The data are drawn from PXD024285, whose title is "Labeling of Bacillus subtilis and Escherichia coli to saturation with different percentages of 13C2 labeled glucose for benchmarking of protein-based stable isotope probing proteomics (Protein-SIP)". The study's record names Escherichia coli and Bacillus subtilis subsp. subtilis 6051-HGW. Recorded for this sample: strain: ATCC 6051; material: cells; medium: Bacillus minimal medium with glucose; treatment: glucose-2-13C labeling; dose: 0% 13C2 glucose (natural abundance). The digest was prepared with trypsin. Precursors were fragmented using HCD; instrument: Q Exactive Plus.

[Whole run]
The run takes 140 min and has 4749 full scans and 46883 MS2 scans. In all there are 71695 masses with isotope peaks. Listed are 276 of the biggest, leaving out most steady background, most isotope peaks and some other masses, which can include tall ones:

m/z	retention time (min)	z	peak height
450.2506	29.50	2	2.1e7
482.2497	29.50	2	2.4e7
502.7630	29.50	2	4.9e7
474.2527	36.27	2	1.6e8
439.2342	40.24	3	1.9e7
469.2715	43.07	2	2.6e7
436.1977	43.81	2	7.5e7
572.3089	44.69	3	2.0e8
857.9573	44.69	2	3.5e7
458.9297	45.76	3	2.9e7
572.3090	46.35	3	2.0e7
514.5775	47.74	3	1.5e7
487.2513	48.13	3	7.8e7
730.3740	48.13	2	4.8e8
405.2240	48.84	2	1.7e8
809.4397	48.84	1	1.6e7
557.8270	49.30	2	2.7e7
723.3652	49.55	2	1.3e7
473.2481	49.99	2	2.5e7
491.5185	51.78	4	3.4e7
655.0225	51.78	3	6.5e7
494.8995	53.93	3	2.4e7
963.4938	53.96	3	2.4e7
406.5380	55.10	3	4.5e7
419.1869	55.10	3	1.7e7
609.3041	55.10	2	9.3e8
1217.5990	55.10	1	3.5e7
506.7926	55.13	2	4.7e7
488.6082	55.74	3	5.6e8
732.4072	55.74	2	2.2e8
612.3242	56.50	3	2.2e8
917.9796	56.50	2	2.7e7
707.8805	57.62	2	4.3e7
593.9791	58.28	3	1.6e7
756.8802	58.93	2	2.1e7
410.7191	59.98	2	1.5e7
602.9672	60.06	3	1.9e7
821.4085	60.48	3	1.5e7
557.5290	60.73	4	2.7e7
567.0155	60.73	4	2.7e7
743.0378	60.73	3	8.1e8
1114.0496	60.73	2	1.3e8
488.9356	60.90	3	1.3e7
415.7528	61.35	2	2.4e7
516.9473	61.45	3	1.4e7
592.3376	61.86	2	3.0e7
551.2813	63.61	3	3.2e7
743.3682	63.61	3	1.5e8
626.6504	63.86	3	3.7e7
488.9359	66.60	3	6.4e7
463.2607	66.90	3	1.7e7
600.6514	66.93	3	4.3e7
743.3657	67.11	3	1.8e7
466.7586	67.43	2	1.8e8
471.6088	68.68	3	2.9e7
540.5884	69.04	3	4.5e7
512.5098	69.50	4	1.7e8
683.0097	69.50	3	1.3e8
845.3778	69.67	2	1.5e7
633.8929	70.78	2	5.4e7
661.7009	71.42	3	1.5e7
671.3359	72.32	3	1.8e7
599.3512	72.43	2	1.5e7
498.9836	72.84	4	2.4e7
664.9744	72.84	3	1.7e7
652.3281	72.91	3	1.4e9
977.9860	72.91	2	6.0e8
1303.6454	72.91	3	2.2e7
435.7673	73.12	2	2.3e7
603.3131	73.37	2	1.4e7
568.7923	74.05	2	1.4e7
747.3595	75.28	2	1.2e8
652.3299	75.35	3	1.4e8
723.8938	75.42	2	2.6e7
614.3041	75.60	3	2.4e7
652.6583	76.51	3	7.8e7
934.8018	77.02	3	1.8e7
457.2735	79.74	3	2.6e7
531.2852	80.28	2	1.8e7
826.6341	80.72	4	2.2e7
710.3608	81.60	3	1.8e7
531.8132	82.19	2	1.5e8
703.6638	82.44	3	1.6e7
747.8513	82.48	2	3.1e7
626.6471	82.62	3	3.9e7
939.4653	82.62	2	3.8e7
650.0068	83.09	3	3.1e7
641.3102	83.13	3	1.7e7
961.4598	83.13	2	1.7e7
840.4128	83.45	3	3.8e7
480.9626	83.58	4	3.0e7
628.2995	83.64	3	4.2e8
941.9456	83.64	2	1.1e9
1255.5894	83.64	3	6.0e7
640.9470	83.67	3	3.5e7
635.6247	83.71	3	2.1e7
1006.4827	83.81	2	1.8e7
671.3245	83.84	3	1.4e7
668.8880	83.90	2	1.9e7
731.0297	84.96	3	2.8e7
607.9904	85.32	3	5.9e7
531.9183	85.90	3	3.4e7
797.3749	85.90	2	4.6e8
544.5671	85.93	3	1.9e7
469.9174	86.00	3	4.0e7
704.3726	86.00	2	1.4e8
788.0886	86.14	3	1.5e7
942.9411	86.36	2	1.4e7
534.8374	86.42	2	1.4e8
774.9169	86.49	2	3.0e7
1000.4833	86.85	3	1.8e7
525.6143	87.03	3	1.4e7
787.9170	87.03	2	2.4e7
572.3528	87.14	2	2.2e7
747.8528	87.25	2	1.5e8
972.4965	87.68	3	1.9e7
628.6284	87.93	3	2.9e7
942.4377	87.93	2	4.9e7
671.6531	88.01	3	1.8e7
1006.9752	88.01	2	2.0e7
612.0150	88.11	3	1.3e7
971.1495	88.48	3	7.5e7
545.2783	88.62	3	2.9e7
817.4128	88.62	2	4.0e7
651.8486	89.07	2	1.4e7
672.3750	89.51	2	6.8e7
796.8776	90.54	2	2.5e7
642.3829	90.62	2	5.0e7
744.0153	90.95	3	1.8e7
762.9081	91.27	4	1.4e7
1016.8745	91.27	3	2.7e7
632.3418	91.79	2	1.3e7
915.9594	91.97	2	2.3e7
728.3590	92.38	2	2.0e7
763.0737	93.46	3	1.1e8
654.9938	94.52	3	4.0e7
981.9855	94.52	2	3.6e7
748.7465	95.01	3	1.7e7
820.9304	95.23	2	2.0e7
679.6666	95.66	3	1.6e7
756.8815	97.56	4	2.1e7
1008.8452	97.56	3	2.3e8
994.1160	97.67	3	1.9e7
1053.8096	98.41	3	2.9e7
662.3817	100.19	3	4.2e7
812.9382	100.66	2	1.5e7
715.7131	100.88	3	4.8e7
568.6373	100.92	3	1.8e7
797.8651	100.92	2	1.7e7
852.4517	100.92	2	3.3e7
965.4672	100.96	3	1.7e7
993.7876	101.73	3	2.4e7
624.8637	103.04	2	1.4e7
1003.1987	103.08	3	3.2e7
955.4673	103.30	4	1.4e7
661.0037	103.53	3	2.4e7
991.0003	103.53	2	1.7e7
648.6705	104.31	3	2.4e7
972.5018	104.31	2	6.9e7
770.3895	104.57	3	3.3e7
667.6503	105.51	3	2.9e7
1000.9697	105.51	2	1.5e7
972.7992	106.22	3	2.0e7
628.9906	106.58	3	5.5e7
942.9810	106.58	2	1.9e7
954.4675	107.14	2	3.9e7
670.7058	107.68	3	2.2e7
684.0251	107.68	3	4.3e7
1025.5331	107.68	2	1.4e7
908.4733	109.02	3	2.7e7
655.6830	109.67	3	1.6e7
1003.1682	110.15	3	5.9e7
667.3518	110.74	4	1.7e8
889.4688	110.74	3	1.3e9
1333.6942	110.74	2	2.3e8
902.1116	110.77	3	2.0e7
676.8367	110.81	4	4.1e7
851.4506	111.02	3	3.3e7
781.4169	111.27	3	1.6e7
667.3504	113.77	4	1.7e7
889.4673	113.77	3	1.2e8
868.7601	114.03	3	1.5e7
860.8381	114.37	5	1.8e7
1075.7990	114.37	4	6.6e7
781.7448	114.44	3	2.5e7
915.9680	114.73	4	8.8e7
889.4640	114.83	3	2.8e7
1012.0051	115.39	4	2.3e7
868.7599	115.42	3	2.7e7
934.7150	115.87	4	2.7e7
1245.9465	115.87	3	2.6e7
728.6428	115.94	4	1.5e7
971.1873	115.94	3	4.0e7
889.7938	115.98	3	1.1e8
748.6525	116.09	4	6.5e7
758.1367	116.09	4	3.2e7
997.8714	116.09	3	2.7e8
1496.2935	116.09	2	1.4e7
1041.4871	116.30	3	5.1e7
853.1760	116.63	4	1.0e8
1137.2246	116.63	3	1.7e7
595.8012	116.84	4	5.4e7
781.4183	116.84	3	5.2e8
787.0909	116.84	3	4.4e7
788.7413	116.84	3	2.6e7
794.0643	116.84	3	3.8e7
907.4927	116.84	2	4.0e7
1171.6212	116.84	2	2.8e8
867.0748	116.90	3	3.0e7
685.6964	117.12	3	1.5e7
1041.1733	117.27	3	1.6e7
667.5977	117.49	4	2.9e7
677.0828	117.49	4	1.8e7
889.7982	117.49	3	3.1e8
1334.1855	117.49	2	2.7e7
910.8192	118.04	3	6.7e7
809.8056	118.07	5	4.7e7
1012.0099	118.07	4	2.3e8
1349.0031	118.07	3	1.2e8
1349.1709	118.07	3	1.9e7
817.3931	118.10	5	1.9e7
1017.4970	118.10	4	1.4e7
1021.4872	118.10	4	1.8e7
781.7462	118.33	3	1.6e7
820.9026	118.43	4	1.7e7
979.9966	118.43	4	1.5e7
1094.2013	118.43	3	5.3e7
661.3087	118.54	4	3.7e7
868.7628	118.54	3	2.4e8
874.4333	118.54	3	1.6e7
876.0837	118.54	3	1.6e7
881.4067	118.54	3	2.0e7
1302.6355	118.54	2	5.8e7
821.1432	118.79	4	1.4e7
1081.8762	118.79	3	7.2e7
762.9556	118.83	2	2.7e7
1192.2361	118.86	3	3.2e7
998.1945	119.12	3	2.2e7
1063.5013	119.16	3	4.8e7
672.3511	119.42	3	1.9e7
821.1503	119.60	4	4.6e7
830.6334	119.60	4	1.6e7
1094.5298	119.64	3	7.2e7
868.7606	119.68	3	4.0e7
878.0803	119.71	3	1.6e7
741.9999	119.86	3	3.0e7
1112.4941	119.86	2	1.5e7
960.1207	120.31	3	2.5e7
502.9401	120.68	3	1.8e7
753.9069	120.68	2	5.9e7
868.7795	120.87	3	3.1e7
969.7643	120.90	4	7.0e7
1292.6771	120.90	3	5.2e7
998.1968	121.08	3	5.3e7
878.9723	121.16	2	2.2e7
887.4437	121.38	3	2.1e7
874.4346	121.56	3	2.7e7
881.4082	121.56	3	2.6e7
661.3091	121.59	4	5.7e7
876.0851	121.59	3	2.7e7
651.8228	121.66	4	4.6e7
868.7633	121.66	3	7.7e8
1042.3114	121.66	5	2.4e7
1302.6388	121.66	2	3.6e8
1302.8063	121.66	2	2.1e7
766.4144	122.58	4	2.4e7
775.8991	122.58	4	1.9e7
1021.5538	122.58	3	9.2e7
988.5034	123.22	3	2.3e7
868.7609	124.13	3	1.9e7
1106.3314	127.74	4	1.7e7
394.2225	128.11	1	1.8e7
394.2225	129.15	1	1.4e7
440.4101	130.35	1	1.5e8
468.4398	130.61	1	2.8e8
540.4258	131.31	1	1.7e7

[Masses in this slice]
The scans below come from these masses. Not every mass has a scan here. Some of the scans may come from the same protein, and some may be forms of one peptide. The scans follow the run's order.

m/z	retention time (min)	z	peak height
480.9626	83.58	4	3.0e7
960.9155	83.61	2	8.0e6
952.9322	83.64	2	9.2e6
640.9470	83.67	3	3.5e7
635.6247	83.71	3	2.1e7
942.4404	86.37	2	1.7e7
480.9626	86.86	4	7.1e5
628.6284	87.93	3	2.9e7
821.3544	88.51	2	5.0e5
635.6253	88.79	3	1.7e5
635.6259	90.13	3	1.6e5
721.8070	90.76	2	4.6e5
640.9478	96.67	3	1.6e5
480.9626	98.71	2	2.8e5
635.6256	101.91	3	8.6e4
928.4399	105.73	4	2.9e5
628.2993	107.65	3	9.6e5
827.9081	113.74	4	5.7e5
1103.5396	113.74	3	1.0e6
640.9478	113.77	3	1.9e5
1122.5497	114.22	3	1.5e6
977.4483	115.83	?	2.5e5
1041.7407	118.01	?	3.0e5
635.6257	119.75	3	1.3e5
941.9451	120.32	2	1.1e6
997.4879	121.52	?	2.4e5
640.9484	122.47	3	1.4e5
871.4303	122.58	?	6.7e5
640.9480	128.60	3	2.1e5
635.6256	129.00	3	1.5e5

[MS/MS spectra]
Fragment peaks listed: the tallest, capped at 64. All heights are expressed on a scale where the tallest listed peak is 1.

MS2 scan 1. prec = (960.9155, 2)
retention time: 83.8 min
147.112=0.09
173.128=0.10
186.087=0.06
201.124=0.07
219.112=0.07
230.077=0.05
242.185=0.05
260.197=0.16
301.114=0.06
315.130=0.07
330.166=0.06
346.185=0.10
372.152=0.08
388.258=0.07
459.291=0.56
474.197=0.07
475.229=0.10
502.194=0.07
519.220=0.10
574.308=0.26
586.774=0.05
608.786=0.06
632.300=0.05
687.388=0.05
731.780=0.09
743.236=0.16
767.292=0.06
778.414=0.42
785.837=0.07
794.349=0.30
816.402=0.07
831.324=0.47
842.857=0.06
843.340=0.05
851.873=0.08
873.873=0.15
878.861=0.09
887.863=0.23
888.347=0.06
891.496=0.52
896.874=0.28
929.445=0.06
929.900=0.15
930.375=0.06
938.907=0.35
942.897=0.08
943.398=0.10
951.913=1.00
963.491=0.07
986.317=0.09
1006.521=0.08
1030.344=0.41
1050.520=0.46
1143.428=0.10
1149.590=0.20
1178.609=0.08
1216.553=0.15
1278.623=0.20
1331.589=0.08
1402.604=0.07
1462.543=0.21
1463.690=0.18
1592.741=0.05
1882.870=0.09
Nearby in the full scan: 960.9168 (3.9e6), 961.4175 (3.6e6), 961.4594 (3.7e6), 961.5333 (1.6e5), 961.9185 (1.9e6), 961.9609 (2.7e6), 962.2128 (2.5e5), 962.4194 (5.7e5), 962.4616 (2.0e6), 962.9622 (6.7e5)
Identified fragments:
* 147.112 = y1
* 186.087 = internal-NA
* 219.112 = b2
* 230.077 = internal-DN
* 242.185 = y2-H2O
* 260.197 = y2
* 301.114 = internal-ADN
* 315.130 = internal-DAQ
* 372.152 = internal-ADNA
* 388.258 = y3
* 459.291 = y4
* 502.194 = b5-NH3
* 519.220 = b5
* 743.236 = b7
* 778.414 = y7
* 785.837 = y15-NH3^2
* 794.349 = y15^2
* 842.857 = y16-H2O^2
* 843.340 = y16-NH3^2
* 851.873 = y16^2
* 878.861 = y17-NH3^2
* 891.496 = y8
* 951.913 = p-H2O^2
* 1006.521 = y9
* 1030.344 = b10
* 1143.428 = b11
* 1178.609 = y11
* 1331.589 = y12
* 1402.604 = y13
* 1462.543 = b14
Leading candidate: FADNAADTADIGFDAQLK with a calcium ion in place of two protons (+37.947 Da); the site is not settled
Est. probability: 90%
Protein: Flagellin (hag, P02968)

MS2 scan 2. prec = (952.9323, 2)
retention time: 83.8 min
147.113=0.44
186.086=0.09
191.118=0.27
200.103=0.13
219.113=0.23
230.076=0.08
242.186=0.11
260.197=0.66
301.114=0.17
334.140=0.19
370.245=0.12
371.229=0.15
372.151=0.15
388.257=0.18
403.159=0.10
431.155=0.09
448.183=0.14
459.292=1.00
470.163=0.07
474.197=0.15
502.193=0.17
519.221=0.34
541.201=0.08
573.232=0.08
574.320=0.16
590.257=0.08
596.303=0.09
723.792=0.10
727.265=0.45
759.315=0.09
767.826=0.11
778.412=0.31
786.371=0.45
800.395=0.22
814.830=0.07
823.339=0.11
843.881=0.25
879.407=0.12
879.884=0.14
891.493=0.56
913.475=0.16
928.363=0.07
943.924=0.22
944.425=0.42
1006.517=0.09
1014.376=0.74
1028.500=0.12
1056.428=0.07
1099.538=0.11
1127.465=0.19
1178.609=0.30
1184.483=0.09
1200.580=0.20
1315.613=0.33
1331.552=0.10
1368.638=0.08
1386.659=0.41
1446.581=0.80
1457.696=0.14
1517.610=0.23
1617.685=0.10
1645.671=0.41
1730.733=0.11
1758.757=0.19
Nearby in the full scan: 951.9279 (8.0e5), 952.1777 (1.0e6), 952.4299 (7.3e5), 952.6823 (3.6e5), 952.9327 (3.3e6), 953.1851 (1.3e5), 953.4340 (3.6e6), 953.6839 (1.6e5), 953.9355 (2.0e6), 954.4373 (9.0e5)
Compared with scan 1, this peptide measures about 15.97 Da lighter. Shared peaks include that scan's y1, y2, y3, y4, y7, y8, y9 and y11. Moved by the same mass: scan 1's b7 to 727.265, b10 to 1014.376, b11 to 1127.465, b14 to 1446.581, y12 to 1315.613.
Identified fragments:
* 147.113 = y1
* 186.086 = internal-NA
* 191.118 = a2
* 200.103 = internal-AQ
* 219.113 = b2
* 230.076 = internal-DN
* 242.186 = y2-H2O
* 260.197 = y2
* 301.114 = internal-ADN
* 334.140 = b3
* 370.245 = y3-H2O
* 371.229 = y3-NH3
* 372.151 = internal-ADNA
* 388.257 = y3
* 431.155 = b4-NH3
* 448.183 = b4
* 459.292 = y4
* 502.193 = b5-NH3
* 519.221 = b5
* 573.232 = b6-NH3
* 574.320 = y5
* 590.257 = b6
* 727.265 = b7
* 778.412 = y7
* 786.371 = y15^2
* 843.881 = y16^2
* 879.407 = y17^2
* 891.493 = y8
* 943.924 = p-H2O^2
* 944.425 = p-NH3^2
* 1006.517 = y9
* 1014.376 = b10
* 1127.465 = b11
* 1178.609 = y11
* 1184.483 = b12
* 1315.613 = y12
* 1331.552 = b13
* 1368.638 = y13-H2O
* 1386.659 = y13
* 1446.581 = b14
* 1457.696 = y14
* 1517.610 = b15
* 1617.685 = a16
* 1645.671 = b16
* 1758.757 = b17
Leading candidate: FADNAADTADIGFDAQLK + a sodium ion in place of a proton (+21.982 Da) (site open)
Est. probability: 90%
Protein: Flagellin (hag, P02968)

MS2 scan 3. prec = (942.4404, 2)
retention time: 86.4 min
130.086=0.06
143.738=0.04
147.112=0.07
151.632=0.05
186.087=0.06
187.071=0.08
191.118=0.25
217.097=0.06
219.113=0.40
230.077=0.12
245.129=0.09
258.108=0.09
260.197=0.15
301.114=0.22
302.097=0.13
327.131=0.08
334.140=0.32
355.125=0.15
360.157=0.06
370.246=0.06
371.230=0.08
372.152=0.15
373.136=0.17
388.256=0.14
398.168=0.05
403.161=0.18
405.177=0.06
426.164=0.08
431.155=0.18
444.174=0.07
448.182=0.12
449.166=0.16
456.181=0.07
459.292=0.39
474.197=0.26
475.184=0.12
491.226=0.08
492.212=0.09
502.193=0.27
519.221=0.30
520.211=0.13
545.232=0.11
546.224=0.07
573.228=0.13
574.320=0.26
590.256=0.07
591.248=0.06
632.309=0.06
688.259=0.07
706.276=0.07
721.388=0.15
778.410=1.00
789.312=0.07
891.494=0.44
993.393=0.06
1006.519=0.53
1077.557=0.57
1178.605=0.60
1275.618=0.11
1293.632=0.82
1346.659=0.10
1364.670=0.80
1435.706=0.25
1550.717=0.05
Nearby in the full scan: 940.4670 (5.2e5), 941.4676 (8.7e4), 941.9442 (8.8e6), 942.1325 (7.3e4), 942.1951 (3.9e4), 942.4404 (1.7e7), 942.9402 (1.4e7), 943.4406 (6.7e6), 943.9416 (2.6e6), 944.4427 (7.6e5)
Relative to scan 2, this peptide measures about 20.98 Da lighter. Recurring here: scan 2's y2, y3, y4, y5, y7, y8, y9 and y11.
Identified fragments:
* 130.086 = y1-NH3
* 147.112 = y1
* 187.071 = internal-AD
* 191.118 = a2
* 219.113 = b2
* 258.108 = internal-N(+0.98)AA
* 260.197 = y2
* 302.097 = internal-ADN(+0.98)
* 334.140 = b3
* 370.246 = y3-H2O
* 371.230 = y3-NH3
* 373.136 = internal-ADN(+0.98)A
* 388.256 = y3
* 431.155 = b4-H2O
* 449.166 = b4
* 459.292 = y4
* 502.193 = b5-H2O
* 573.228 = b6-H2O
* 574.320 = y5
* 688.259 = b7-H2O
* 721.388 = y6
* 778.410 = y7
* 789.312 = b8-H2O
* 891.494 = y8
* 1006.519 = y9
* 1077.557 = y10
* 1178.605 = y11
* 1275.618 = y12-H2O
* 1293.632 = y12
* 1346.659 = y13-H2O
* 1364.670 = y13
* 1435.706 = y14
Leading candidate: FADN(+0.98)AADTADIGFDAQLK
Est. probability: 80%
Also possible: FADNAADTADIGFDAQLK selected as M+1 20%
A deamidated peptide is hard to tell from a heavier isotope of the unmodified one.
Protein: Flagellin (hag, P02968)

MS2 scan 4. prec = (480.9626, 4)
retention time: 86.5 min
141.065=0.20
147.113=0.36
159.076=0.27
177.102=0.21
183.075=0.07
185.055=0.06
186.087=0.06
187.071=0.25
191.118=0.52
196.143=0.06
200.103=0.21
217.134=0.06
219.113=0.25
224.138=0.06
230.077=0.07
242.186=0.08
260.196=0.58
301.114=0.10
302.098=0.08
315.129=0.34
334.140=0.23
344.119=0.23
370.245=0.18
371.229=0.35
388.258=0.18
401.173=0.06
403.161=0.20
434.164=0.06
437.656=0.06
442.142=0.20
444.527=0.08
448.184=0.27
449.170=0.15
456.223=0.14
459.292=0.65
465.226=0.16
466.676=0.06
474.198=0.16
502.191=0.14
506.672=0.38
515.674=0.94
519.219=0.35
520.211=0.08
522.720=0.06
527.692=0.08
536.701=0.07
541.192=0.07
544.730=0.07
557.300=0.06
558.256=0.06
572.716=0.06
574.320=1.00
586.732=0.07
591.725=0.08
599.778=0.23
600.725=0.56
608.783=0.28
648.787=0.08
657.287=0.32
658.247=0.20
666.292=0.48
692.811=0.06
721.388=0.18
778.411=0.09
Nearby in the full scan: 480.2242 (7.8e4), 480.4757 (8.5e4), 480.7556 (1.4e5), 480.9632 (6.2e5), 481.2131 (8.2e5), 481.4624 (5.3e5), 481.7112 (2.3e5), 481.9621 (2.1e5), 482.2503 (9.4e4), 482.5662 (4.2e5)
The same neutral mass as scan 1, at another charge, but 3 min later. A modification may sit on another residue here, which would move the fragments between the two sites. Shared peaks include that scan's b2, b5, y1, y2, y3, y4 and y7.
Identified fragments:
* 147.113 = y1
* 159.076 = internal-AD-CO
* 186.087 = internal-NA
* 187.071 = internal-AD
* 191.118 = a2
* 200.103 = internal-AQ
* 219.113 = b2
* 230.077 = internal-DN
* 242.186 = y2-H2O
* 260.196 = y2
* 301.114 = internal-ADN
* 315.129 = internal-DAQ
* 334.140 = b3
* 370.245 = y3-H2O
* 371.229 = y3-NH3
* 388.258 = y3
* 448.184 = b4
* 459.292 = y4
* 502.191 = b5-NH3
* 519.219 = b5
* 558.256 = y10^2
* 574.320 = y5
* 599.778 = y11-H2O^2
* 608.783 = y11^2
* 657.287 = y12-H2O^2
* 666.292 = y12^2
* 692.811 = y13-H2O^2
* 721.388 = y6
* 778.411 = y7
Leading candidate: FADNAADTADIGFDAQLK and a calcium ion in place of two protons (+37.947 Da), position not fixed by the fragments
Est. probability: 90%
Protein: Flagellin (hag, P02968)

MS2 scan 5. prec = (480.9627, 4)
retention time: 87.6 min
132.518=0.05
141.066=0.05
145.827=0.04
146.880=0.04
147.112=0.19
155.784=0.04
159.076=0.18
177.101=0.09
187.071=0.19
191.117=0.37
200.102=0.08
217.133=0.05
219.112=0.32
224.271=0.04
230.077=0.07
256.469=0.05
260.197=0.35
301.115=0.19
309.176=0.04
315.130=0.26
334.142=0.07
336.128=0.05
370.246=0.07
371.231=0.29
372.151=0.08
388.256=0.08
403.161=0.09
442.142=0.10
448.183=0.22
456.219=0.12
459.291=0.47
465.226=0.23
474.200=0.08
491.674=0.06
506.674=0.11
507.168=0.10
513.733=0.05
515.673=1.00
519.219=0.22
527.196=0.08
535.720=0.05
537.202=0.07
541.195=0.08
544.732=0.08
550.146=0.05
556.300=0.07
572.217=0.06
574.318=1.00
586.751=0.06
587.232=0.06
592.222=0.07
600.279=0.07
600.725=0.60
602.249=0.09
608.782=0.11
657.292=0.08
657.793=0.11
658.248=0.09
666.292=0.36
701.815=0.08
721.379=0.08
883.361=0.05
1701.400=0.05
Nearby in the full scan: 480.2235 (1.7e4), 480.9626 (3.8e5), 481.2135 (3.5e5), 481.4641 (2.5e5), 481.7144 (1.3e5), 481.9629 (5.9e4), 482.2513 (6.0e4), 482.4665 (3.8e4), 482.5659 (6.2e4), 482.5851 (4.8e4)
Same precursor as scan 4. Recurring here: scan 4's y1, y2, y3, y4, y5, y6, y11^2 and y12^2.
Identified fragments:
* 147.112 = y1
* 159.076 = internal-AD-CO
* 187.071 = internal-AD
* 191.117 = a2
* 200.102 = internal-AQ
* 219.112 = b2
* 230.077 = internal-DN
* 260.197 = y2
* 301.115 = internal-ADN
* 315.130 = internal-DAQ
* 334.142 = b3
* 370.246 = y3-H2O
* 371.231 = y3-NH3
* 372.151 = internal-ADNA
* 388.256 = y3
* 448.183 = b4
* 459.291 = y4
* 513.733 = y9-H2O^2
* 519.219 = b5
* 574.318 = y5
* 608.782 = y11^2
* 657.292 = y12-H2O^2
* 657.793 = y12-H2O^2 13C
* 666.292 = y12^2
* 701.815 = y13^2
* 721.379 = y6
Leading candidate: FADNAADTADIGFDAQLK with a calcium ion in place of two protons (+37.947 Da) (unlocalised)
Est. probability: 90%
Protein: Flagellin (hag, P02968)

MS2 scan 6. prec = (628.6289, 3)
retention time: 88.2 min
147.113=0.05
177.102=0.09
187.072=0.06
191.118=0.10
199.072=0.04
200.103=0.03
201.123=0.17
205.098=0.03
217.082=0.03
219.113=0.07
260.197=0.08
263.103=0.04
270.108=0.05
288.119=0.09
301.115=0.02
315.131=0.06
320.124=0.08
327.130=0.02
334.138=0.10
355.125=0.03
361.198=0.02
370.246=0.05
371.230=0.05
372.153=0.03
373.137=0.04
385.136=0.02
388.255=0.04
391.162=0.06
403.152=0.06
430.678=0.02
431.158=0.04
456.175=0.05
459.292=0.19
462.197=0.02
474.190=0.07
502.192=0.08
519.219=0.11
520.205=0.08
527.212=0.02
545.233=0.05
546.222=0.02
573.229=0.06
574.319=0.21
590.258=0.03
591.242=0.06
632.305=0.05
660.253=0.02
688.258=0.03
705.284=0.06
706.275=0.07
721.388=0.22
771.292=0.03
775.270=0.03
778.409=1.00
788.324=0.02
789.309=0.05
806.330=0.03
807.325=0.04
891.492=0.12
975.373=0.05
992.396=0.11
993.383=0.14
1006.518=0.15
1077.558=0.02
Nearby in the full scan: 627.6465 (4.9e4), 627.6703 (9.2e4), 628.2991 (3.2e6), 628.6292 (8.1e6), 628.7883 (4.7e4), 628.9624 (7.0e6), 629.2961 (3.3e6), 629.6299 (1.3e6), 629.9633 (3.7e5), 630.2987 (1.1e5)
Identified fragments:
* 147.113 = y1
* 177.102 = internal-GF-CO
* 187.072 = internal-AD
* 191.118 = a2
* 199.072 = internal-DT-H2O
* 200.103 = internal-AQ
* 205.098 = internal-GF
* 217.082 = internal-DT
* 219.113 = b2
* 260.197 = y2
* 263.103 = internal-FD
* 270.108 = internal-ADT-H2O
* 288.119 = internal-ADT
* 301.115 = internal-ADN
* 315.131 = internal-DAQ
* 320.124 = internal-GFD
* 334.138 = b3
* 361.198 = y6^2
* 370.246 = y3-H2O
* 371.230 = y3-NH3
* 372.153 = internal-ADNA
* 388.255 = y3
* 391.162 = internal-GFDA
* 431.158 = b4-NH3
* 459.292 = y4
* 462.197 = internal-FDAQ
* 502.192 = b5-NH3
* 519.219 = b5
* 573.229 = b6-NH3
* 574.319 = y5
* 590.258 = b6
* 688.258 = b7-NH3
* 705.284 = b7
* 721.388 = y6
* 778.409 = y7
* 788.324 = b8-H2O
* 789.309 = b8-NH3
* 806.330 = b8
* 891.492 = y8
* 975.373 = b10-NH3
* 992.396 = b10
* 1006.518 = y9
* 1077.558 = y10
Leading candidate: FADNAADTADIGFDAQLK selected as M+1
Est. probability: 45%
Also possible: FADN(+0.98)AADTADIGFDAQLK 40%; something else 15%
A deamidated peptide is hard to tell from a heavier isotope of the unmodified one.
Protein: Flagellin (hag, P02968)

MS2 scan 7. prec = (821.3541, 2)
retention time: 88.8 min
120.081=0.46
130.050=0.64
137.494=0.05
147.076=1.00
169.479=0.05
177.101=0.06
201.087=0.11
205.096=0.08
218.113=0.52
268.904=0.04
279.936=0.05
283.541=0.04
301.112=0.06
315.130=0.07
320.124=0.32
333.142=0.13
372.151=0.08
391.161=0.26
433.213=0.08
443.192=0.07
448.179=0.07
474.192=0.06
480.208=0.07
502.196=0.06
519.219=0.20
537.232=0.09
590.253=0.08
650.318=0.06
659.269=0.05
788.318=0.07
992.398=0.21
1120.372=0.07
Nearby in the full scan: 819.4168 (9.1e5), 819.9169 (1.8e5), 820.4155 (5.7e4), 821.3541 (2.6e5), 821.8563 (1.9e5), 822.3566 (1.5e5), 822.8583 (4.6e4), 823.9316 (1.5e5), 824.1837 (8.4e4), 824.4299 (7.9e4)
Relative to scan 2, this peptide measures about 263.16 Da lighter. Recurring here: that scan's b4, b5 and b6.
Identified fragments:
* 120.081 = immonium F
* 130.050 = y1-NH3
* 147.076 = y1
* 177.101 = internal-GF-CO
* 201.087 = y2-NH3
* 205.096 = internal-GF
* 218.113 = y2
* 301.112 = internal-ADN
* 315.130 = y3-H2O
* 320.124 = internal-GFD
* 333.142 = y3
* 372.151 = internal-ADNA
* 391.161 = internal-GFDA
* 448.179 = b4
* 480.208 = y4
* 502.196 = b5-NH3
* 519.219 = b5
* 537.232 = y5
* 590.253 = b6
* 650.318 = y6
* 788.318 = b8-H2O
* 992.398 = b10
Leading candidate: FADNAADTADIGFDAQ
Est. probability: 99%
Protein: Flagellin (hag, P02968)

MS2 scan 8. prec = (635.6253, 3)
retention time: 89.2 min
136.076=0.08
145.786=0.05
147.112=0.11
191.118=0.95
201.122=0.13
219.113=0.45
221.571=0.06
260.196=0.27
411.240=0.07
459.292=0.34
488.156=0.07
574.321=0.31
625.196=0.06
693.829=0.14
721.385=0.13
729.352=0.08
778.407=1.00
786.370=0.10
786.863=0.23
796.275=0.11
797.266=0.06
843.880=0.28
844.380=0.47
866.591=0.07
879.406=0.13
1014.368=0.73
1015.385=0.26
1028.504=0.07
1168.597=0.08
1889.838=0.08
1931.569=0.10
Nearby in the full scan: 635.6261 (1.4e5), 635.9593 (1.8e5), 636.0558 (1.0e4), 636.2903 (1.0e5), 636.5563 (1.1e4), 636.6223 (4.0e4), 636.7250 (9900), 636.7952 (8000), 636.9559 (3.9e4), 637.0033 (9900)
The same neutral mass as scan 2, at another charge, but 5 min later. A modification may sit on another residue here, which would move the fragments between the two sites. Shared peaks include that scan's y1, y2, y4, y5, y7, y15^2, y16^2 and y17^2.
Identified fragments:
* 147.112 = y1
* 191.118 = a2
* 219.113 = b2
* 260.196 = y2
* 459.292 = y4
* 574.321 = y5
* 693.829 = y13^2
* 721.385 = y6
* 729.352 = y14^2
* 778.407 = y7
* 786.370 = y15^2
* 843.880 = y16^2
* 844.380 = y16^2 13C
* 879.406 = y17^2
* 1014.368 = b10
* 1028.504 = y9
Leading candidate: FADNAADTADIGFDAQLK with a sodium ion in place of a proton (+21.982 Da); the site is not settled
Est. probability: 90%
Protein: Flagellin (hag, P02968)

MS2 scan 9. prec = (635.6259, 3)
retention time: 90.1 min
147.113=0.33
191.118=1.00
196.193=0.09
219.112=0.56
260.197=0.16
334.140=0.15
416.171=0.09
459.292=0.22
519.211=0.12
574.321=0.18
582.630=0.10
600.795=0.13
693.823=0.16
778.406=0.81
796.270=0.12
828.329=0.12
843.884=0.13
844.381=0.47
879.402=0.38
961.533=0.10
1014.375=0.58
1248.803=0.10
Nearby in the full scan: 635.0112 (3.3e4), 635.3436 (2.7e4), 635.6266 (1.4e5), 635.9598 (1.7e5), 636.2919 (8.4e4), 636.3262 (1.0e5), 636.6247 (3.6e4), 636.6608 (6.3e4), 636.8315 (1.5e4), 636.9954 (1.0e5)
Same precursor as scan 8. The peaks in common include scan 8's y1, y2, y4, y5, y7, y13^2, y16^2 and y17^2.
Identified fragments:
* 147.113 = y1
* 191.118 = a2
* 219.112 = b2
* 260.197 = y2
* 334.140 = b3
* 459.292 = y4
* 519.211 = b5
* 574.321 = y5
* 600.795 = y11^2
* 693.823 = y13^2
* 778.406 = y7
* 843.884 = y16^2
* 879.402 = y17^2
* 1014.375 = b10
Leading candidate: FADNAADTADIGFDAQLK plus a sodium ion in place of a proton (+21.982 Da), site not determined
Est. probability: 90%
Protein: Flagellin (hag, P02968)

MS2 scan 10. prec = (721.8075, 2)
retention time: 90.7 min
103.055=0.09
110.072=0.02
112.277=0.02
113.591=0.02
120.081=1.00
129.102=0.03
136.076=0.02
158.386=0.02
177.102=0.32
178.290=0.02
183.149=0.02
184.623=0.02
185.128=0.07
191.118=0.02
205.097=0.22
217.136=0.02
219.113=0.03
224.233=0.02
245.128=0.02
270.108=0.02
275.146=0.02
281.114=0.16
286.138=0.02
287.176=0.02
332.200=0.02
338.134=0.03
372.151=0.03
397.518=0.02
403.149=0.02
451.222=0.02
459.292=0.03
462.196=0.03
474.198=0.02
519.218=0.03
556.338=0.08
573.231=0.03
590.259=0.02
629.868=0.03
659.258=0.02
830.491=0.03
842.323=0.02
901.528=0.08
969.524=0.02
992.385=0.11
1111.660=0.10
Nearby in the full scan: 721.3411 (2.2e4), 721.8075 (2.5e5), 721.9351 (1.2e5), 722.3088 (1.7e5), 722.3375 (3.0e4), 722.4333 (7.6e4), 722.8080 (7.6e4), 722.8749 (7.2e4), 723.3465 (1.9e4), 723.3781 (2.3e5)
Relative to scan 7, the neutral mass is about 199.09 Da lighter. The peaks in common include that scan's b5, b6 and b10. Moved by the same mass: that scan's y4 to 281.114 (y2 here), y5 to 338.134 (y3 here), y6 to 451.222 (y4 here).
Identified fragments:
* 120.081 = immonium F
* 177.102 = internal-GF-CO
* 191.118 = a2
* 205.097 = internal-GF
* 219.113 = b2
* 281.114 = y2
* 286.138 = internal-DIG
* 338.134 = y3
* 372.151 = internal-ADNA
* 403.149 = internal-DTAD
* 451.222 = y4
* 519.218 = b5
* 573.231 = b6-NH3
* 590.259 = b6
* 992.385 = b10
Leading candidate: FADNAADTADIGFD
Est. probability: 85%
Also possible: something else 15%
Protein: Flagellin (hag, P02968)

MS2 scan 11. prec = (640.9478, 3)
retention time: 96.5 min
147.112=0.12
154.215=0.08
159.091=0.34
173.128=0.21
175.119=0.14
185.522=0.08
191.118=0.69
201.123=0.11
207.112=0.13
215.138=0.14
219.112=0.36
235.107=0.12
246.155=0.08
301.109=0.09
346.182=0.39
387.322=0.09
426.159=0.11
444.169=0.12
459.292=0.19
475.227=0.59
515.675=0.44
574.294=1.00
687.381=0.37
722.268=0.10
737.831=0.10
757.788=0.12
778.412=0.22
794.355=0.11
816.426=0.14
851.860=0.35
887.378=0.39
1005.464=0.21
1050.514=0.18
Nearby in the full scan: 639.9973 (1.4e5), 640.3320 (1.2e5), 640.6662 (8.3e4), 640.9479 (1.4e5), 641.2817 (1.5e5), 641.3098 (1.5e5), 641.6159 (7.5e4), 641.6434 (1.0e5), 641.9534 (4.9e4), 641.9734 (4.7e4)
Identified fragments:
* 147.112 = y1
* 191.118 = a2
* 219.112 = b2
* 459.292 = y4
* 778.412 = y7
* 794.355 = y15^2
* 851.860 = y16^2
* 887.378 = y17^2
Leading candidate: FADNAADTADIGFDAQLK with a calcium ion in place of two protons (+37.947 Da) (unlocalised)
Est. probability: 40%
Also possible: something else 60%
Protein: Flagellin (hag, P02968), if the peptide is right

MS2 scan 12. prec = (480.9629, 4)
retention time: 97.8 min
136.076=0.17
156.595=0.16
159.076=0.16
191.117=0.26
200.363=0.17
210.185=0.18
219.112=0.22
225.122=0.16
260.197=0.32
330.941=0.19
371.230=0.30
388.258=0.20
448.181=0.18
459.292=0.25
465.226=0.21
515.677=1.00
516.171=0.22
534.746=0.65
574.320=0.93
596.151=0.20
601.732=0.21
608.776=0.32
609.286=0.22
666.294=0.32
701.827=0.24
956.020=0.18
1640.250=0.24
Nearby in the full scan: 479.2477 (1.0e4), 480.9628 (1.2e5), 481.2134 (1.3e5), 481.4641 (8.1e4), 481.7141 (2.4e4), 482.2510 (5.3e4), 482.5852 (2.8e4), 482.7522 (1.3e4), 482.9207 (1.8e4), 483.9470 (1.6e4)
Same precursor as scan 5, but 10 min later. A modification may sit on another residue here, which would move the fragments between the two sites. Shared peaks include scan 5's b4, y2, y3, y4, y5, y11^2, y12^2 and y13^2.
Identified fragments:
* 191.117 = a2
* 219.112 = b2
* 260.197 = y2
* 371.230 = y3-NH3
* 388.258 = y3
* 448.181 = b4
* 459.292 = y4
* 574.320 = y5
* 608.776 = y11^2
* 666.294 = y12^2
* 701.827 = y13^2
Leading candidate: FADNAADTADIGFDAQLK + a potassium ion in place of a proton (+37.956 Da) (site open)
Est. probability: 90%
Protein: Flagellin (hag, P02968)

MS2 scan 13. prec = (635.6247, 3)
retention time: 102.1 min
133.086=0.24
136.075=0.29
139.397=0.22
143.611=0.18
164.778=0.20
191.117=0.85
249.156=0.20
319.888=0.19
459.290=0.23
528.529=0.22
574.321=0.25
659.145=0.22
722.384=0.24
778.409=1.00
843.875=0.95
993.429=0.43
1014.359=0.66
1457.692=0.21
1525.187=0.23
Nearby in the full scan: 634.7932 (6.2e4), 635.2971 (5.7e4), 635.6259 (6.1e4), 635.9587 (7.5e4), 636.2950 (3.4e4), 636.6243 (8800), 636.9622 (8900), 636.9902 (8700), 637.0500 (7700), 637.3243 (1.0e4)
Identified fragments:
* 191.117 = a2
* 459.290 = y4
* 574.321 = y5
* 778.409 = y7
* 843.875 = y16^2
* 1014.359 = b10
* 1457.692 = y14
Leading candidate: FADNAADTADIGFDAQLK + a sodium ion in place of a proton (+21.982 Da) (site open)
Est. probability: 40%
Also possible: something else 60%
Protein: Flagellin (hag, P02968), if the peptide is right

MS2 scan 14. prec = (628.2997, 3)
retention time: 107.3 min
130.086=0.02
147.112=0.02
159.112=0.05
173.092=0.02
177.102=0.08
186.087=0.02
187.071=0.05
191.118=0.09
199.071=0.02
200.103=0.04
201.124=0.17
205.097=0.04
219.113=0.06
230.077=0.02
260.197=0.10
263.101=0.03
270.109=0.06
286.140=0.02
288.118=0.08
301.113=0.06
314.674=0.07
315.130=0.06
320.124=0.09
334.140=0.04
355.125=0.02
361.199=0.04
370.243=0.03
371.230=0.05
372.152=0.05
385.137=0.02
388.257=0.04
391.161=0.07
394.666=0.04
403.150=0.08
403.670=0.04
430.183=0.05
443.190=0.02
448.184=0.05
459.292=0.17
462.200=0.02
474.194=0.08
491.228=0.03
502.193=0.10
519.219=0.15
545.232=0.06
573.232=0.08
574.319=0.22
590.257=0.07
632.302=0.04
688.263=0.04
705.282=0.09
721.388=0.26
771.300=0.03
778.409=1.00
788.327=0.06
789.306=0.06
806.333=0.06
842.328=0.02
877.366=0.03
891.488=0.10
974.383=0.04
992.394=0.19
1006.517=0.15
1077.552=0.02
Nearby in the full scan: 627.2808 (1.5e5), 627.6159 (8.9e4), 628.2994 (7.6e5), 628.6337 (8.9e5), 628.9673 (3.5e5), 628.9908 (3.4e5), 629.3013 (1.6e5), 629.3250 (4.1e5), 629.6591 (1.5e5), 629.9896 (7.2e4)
Against scan 2, the neutral mass is about 21.97 Da lighter. The peaks in common include scan 2's y1, y2, y3, y4, y5, y7, y8 and y9. Shifted by that mass: that scan's b7 to 705.282, b10 to 992.394.
Identified fragments:
* 130.086 = y1-NH3
* 147.112 = y1
* 173.092 = internal-TA
* 177.102 = internal-GF-CO
* 186.087 = internal-NA
* 187.071 = internal-AD
* 191.118 = a2
* 200.103 = internal-AQ
* 205.097 = internal-GF
* 219.113 = b2
* 230.077 = internal-DN
* 260.197 = y2
* 263.101 = internal-FD
* 270.109 = internal-ADT-H2O
* 286.140 = internal-DIG
* 288.118 = internal-ADT
* 301.113 = internal-ADN
* 315.130 = internal-DAQ
* 320.124 = internal-GFD
* 334.140 = b3
* 361.199 = y6^2
* 370.243 = y3-H2O
* 371.230 = y3-NH3
* 372.152 = internal-ADNA
* 388.257 = y3
* 391.161 = internal-GFDA
* 448.184 = b4
* 459.292 = y4
* 462.200 = internal-FDAQ
* 491.228 = a5
* 502.193 = b5-NH3
* 519.219 = b5
* 573.232 = b6-NH3
* 574.319 = y5
* 590.257 = b6
* 688.263 = b7-NH3
* 705.282 = b7
* 721.388 = y6
* 778.409 = y7
* 788.327 = b8-H2O
* 789.306 = b8-NH3
* 806.333 = b8
* 877.366 = b9
* 891.488 = y8
* 974.383 = b10-H2O
* 992.394 = b10
* 1006.517 = y9
* 1077.552 = y10
Leading candidate: FADNAADTADIGFDAQLK
Est. probability: 99%
Protein: Flagellin (hag, P02968)

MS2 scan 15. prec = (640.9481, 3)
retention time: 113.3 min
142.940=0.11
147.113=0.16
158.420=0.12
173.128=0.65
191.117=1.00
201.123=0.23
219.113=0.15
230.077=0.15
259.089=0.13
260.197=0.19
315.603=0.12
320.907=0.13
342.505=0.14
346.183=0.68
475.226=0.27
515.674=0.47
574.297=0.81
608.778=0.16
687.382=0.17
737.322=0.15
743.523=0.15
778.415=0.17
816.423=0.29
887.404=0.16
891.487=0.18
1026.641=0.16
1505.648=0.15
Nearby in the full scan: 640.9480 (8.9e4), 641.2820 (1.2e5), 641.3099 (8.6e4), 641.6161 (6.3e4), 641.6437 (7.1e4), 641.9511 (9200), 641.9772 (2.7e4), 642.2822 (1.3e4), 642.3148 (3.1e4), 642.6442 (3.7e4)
Identified fragments:
* 147.113 = y1
* 191.117 = a2
* 219.113 = b2
* 260.197 = y2
* 608.778 = y11^2
* 737.322 = y14^2
* 778.415 = y7
* 887.404 = y17^2
* 891.487 = y8
Leading candidate: FADNAADTADIGFDAQLK, carrying a potassium ion in place of a proton (+37.956 Da) at an undetermined site
Est. probability: 40%
Also possible: something else 60%
Protein: Flagellin (hag, P02968), if the peptide is right

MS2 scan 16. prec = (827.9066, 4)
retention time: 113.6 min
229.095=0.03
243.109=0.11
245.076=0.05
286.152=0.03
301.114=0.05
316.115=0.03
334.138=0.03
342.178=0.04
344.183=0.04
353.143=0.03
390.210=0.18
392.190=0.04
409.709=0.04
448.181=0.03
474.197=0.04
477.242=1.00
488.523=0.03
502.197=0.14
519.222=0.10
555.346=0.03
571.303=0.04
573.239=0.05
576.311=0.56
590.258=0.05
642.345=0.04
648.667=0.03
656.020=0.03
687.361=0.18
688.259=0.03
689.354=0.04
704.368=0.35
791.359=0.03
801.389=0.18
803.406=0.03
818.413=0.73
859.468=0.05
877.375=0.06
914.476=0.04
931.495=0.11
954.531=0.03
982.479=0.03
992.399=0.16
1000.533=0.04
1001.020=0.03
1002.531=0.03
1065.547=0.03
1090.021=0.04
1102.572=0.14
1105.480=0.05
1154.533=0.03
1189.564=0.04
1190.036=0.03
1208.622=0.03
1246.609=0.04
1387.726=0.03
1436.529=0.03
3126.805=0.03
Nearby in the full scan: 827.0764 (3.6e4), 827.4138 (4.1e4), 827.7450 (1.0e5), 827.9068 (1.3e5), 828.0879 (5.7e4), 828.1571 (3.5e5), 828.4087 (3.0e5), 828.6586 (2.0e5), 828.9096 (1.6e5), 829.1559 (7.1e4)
Relative to scan 14, the neutral mass is about 1425.72 Da heavier. Recurring here: that scan's b3, b4, b5, b6, b9 and b10.
Identified fragments:
* 243.109 = internal-NQ
* 245.076 = internal-DE
* 286.152 = y2-NH3
* 301.114 = internal-ADN
* 316.115 = internal-DEA
* 334.138 = b3
* 342.178 = internal-NQV
* 390.210 = y3
* 409.709 = y7^2
* 448.181 = b4
* 477.242 = y4
* 502.197 = b5-NH3
* 519.222 = b5
* 573.239 = b6-NH3
* 576.311 = y5
* 590.258 = b6
* 688.259 = b7-NH3
* 704.368 = y6
* 801.389 = y7-NH3
* 818.413 = y7
* 877.375 = b9
* 914.476 = y8-NH3
* 931.495 = y8
* 982.479 = b19^2
* 992.399 = b10
* 1000.533 = y18^2
* 1002.531 = y9
* 1065.547 = y19-NH3^2
* 1102.572 = y20^2
* 1105.480 = b11
* 1189.564 = b23^2
* 1246.609 = y11
Leading candidate: FADNAADTADIGFDAQLKVVDEAINQVSSQR
Est. probability: 99%
Protein: Flagellin (hag, P02968)

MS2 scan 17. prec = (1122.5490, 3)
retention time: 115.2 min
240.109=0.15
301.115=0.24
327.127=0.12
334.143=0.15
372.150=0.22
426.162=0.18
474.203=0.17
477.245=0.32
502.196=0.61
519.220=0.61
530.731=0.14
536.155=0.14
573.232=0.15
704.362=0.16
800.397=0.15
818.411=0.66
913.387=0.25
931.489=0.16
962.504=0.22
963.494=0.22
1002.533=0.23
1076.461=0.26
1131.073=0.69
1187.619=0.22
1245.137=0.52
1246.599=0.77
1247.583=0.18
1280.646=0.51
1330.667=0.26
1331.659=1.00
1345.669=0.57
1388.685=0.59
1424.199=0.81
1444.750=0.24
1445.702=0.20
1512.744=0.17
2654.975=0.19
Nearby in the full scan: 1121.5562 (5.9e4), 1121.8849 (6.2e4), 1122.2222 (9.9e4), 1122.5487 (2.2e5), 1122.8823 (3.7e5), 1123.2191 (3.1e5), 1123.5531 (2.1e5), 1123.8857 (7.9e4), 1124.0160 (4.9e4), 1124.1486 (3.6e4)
Relative to scan 16, the neutral mass is about 57.03 Da heavier. The peaks in common include scan 16's b3, b5, y4, y6, y7, y8, y9 and y11. Shifted by that mass, divided by the ion's charge: that scan's y20^2 to 1131.073.
Identified fragments:
* 301.115 = internal-ADN
* 334.143 = b3
* 372.150 = internal-ADNA
* 477.245 = y4
* 502.196 = b5-NH3
* 519.220 = b5
* 573.232 = b6-NH3
* 704.362 = y6
* 800.397 = y7-H2O
* 818.411 = y7
* 931.489 = y8
* 962.504 = y17-H2O^2
* 1002.533 = y9
* 1131.073 = y20^2
* 1187.619 = y21^2
* 1245.137 = y22^2
* 1246.599 = y11
* 1280.646 = y23^2
* 1331.659 = b25^2
* 1345.669 = y12
* 1388.685 = y25^2
* 1424.199 = y26^2
* 1444.750 = y13
Leading candidate: FADNAADTADIGFDAQLK(+57.02)VVDEAINQVSSQR
Est. probability: 65%
Also possible: FADNAADTADIGFD(+57.02)AQLKVVDEAINQVSSQR 5%; something else 30%
The peaks do not settle the modification site.
Protein: Flagellin (hag, P02968), if the peptide is right

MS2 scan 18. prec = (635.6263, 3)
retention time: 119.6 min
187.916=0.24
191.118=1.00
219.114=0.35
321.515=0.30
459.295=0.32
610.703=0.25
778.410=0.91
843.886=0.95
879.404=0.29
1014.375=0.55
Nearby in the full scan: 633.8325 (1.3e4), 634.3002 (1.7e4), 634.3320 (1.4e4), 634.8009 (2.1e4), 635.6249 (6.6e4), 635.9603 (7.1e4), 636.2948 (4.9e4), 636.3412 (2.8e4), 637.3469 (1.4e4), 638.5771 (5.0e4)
Identified fragments:
* 191.118 = a2
* 219.114 = b2
* 459.295 = y4
* 778.410 = y7
* 843.886 = y16^2
* 879.404 = y17^2
* 1014.375 = b10
Leading candidate: FADNAADTADIGFDAQLK and a sodium ion in place of a proton (+21.982 Da), position not fixed by the fragments
Est. probability: 40%
Also possible: something else 60%
Protein: Flagellin (hag, P02968), if the peptide is right

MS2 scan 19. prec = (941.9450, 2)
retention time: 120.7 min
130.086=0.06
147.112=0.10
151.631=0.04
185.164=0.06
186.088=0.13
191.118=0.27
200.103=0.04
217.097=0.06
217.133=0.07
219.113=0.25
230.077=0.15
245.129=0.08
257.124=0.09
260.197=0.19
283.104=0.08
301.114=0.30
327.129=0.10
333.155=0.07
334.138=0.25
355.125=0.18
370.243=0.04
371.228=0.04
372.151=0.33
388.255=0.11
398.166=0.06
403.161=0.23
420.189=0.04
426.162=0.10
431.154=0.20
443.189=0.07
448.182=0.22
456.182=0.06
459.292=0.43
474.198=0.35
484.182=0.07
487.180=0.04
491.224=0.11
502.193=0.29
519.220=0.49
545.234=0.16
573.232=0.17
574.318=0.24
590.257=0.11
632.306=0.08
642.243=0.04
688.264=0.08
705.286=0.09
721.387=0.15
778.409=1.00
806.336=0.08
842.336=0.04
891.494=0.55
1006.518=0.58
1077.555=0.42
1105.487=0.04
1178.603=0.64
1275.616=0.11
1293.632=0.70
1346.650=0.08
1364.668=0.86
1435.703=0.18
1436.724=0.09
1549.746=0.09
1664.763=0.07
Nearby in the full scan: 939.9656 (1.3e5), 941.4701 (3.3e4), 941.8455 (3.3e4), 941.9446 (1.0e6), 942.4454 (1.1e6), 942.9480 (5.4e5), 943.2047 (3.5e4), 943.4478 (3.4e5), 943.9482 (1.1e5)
Same neutral mass as scan 14, in a different charge state, but 13 min later. The peaks in common include scan 14's y3, y4, y5, y6, y7, y8, y9 and y10.
Identified fragments:
* 130.086 = y1-NH3
* 147.112 = y1
* 186.088 = internal-NA
* 191.118 = a2
* 200.103 = internal-AQ
* 219.113 = b2
* 230.077 = internal-DN
* 257.124 = internal-NAA
* 260.197 = y2
* 301.114 = internal-ADN
* 334.138 = b3
* 370.243 = y3-H2O
* 371.228 = y3-NH3
* 372.151 = internal-ADNA
* 388.255 = y3
* 420.189 = a4
* 431.154 = b4-NH3
* 448.182 = b4
* 459.292 = y4
* 491.224 = a5
* 502.193 = b5-NH3
* 519.220 = b5
* 573.232 = b6-NH3
* 574.318 = y5
* 590.257 = b6
* 705.286 = b7
* 721.387 = y6
* 778.409 = y7
* 806.336 = b8
* 891.494 = y8
* 1006.518 = y9
* 1077.555 = y10
* 1105.487 = b11
* 1178.603 = y11
* 1275.616 = y12-H2O
* 1293.632 = y12
* 1346.650 = y13-H2O
* 1364.668 = y13
* 1435.703 = y14
* 1549.746 = y15
* 1664.763 = y16
Leading candidate: FADNAADTADIGFDAQLK
Est. probability: 99%
Protein: Flagellin (hag, P02968)

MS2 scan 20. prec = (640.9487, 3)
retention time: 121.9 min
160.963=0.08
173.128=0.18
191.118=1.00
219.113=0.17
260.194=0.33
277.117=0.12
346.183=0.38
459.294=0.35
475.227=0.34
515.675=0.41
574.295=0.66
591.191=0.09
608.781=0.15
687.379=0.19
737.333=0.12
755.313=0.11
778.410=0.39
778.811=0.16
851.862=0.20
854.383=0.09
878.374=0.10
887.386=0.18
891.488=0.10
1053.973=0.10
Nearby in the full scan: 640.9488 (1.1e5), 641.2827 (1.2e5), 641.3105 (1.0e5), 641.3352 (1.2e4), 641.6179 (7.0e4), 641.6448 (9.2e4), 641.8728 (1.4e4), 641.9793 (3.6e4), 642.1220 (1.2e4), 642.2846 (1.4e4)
Identified fragments:
* 191.118 = a2
* 219.113 = b2
* 260.194 = y2
* 459.294 = y4
* 608.781 = y11^2
* 737.333 = y14^2
* 778.410 = y7
* 851.862 = y16^2
* 878.374 = y17-H2O^2
* 887.386 = y17^2
* 891.488 = y8
Leading candidate: FADNAADTADIGFDAQLK with a calcium ion in place of two protons (+37.947 Da) (unlocalised)
Est. probability: 40%
Also possible: something else 60%
Protein: Flagellin (hag, P02968), if the peptide is right

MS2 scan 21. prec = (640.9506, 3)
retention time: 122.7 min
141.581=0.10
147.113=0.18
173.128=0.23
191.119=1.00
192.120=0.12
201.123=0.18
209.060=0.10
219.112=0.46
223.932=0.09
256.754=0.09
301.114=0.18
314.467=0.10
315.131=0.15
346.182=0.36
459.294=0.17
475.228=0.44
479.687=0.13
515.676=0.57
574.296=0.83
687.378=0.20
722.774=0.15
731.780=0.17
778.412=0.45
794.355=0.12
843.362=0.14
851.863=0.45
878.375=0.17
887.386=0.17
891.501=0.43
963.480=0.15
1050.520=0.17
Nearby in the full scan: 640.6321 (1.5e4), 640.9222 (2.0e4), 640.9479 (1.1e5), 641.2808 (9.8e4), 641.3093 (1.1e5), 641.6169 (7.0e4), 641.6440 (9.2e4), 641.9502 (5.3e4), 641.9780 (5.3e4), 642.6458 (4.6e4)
Identified fragments:
* 147.113 = y1
* 191.119 = a2
* 192.120 = a2 13C
* 219.112 = b2
* 301.114 = internal-ADN
* 315.131 = internal-DAQ
* 459.294 = y4
* 778.412 = y7
* 794.355 = y15^2
* 843.362 = y16-NH3^2
* 851.863 = y16^2
* 878.375 = y17-H2O^2
* 887.386 = y17^2
* 891.501 = y8
Leading candidate: FADNAADTADIGFDAQLK and a potassium ion in place of a proton (+37.956 Da), position not fixed by the fragments
Est. probability: 40%
Also possible: something else 60%
Protein: Flagellin (hag, P02968), if the peptide is right

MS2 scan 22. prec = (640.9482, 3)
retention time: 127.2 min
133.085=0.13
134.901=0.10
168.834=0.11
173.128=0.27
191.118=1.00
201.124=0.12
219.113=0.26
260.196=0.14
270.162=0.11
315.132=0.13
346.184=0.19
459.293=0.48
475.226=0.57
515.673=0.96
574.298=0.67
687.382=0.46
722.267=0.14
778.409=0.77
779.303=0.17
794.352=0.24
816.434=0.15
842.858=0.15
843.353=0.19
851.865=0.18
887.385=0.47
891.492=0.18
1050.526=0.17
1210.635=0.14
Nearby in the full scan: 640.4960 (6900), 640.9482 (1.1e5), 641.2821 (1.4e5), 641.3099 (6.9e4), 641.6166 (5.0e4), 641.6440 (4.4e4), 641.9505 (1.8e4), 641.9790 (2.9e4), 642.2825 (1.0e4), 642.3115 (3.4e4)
Identified fragments:
* 191.118 = a2
* 219.113 = b2
* 260.196 = y2
* 315.132 = internal-DAQ
* 459.293 = y4
* 778.409 = y7
* 794.352 = y15^2
* 842.858 = y16-H2O^2
* 843.353 = y16-NH3^2
* 851.865 = y16^2
* 887.385 = y17^2
* 891.492 = y8
Leading candidate: FADNAADTADIGFDAQLK with a calcium ion in place of two protons (+37.947 Da); the site is not settled
Est. probability: 40%
Also possible: something else 60%
Protein: Flagellin (hag, P02968), if the peptide is right

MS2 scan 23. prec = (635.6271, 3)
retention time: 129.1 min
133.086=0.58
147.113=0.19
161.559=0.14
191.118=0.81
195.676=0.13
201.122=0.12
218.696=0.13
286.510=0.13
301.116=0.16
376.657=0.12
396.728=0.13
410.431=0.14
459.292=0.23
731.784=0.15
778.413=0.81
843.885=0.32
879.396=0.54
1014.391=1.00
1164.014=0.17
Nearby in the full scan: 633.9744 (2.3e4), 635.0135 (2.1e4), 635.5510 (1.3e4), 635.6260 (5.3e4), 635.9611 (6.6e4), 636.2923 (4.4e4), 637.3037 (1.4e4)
Identified fragments:
* 147.113 = y1
* 191.118 = a2
* 459.292 = y4
* 778.413 = y7
* 843.885 = y16^2
* 879.396 = y17^2
* 1014.391 = b10
Leading candidate: FADNAADTADIGFDAQLK + a sodium ion in place of a proton (+21.982 Da) (site open)
Est. probability: 40%
Also possible: something else 60%
Protein: Flagellin (hag, P02968), if the peptide is right

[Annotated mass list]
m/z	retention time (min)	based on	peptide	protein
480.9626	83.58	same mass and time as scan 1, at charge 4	FADNAADTADIGFDAQLK, carrying a calcium ion in place of two protons (+37.947 Da) at an undetermined site	hag
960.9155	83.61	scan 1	FADNAADTADIGFDAQLK plus a calcium ion in place of two protons (+37.947 Da), site not determined	hag
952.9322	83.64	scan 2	FADNAADTADIGFDAQLK plus a sodium ion in place of a proton (+21.982 Da), site not determined	hag
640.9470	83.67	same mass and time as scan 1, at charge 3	FADNAADTADIGFDAQLK + a calcium ion in place of two protons (+37.947 Da) (site open)	hag
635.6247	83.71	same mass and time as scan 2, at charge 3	FADNAADTADIGFDAQLK plus a sodium ion in place of a proton (+21.982 Da), site not determined	hag
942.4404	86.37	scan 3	FADN(+0.98)AADTADIGFDAQLK (uncertain)	hag
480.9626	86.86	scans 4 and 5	FADNAADTADIGFDAQLK with a calcium ion in place of two protons (+37.947 Da); the site is not settled	hag
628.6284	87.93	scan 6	FADNAADTADIGFDAQLK selected as M+1 (uncertain)	hag
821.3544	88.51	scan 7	FADNAADTADIGFDAQ	hag
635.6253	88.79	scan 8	FADNAADTADIGFDAQLK and a sodium ion in place of a proton (+21.982 Da), position not fixed by the fragments	hag
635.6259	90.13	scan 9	FADNAADTADIGFDAQLK + a sodium ion in place of a proton (+21.982 Da) (site open)	hag
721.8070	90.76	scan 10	FADNAADTADIGFD	hag
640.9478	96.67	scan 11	FADNAADTADIGFDAQLK plus a calcium ion in place of two protons (+37.947 Da), site not determined (only a guess)	hag, if the peptide is right
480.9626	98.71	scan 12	FADNAADTADIGFDAQLK, carrying a potassium ion in place of a proton (+37.956 Da) at an undetermined site	hag
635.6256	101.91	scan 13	FADNAADTADIGFDAQLK with a sodium ion in place of a proton (+21.982 Da) (unlocalised) (only a guess)	hag, if the peptide is right
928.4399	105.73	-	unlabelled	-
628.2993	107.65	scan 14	FADNAADTADIGFDAQLK	hag
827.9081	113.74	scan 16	FADNAADTADIGFDAQLKVVDEAINQVSSQR	hag
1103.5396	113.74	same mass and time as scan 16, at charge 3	FADNAADTADIGFDAQLKVVDEAINQVSSQR	hag
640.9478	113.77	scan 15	FADNAADTADIGFDAQLK and a potassium ion in place of a proton (+37.956 Da), position not fixed by the fragments (only a guess)	hag, if the peptide is right
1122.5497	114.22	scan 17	FADNAADTADIGFDAQLK(+57.02)VVDEAINQVSSQR (uncertain)	hag, if the peptide is right
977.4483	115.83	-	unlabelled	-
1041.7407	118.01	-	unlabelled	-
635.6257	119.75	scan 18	FADNAADTADIGFDAQLK with a sodium ion in place of a proton (+21.982 Da) (unlocalised) (only a guess)	hag, if the peptide is right
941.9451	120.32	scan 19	FADNAADTADIGFDAQLK	hag
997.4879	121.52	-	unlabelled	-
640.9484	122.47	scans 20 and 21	FADNAADTADIGFDAQLK and a calcium ion in place of two protons (+37.947 Da), position not fixed by the fragments (only a guess)	hag, if the peptide is right
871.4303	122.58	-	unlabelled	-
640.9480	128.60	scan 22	FADNAADTADIGFDAQLK with a calcium ion in place of two protons (+37.947 Da); the site is not settled (only a guess)	hag, if the peptide is right
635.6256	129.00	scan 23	FADNAADTADIGFDAQLK + a sodium ion in place of a proton (+21.982 Da) (site open) (only a guess)	hag, if the peptide is right

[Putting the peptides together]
- Scans 1, 2, 3, 4, 5, 6, 7, 8, 9, 10, 12, 14, 16 and 19: 4 peptides of Flagellin (hag, P02968). These scans cover residues 202-232 of its 304 residues. Scans 11, 13, 15, 17, 18, 20, 21, 22 and 23 may belong here too.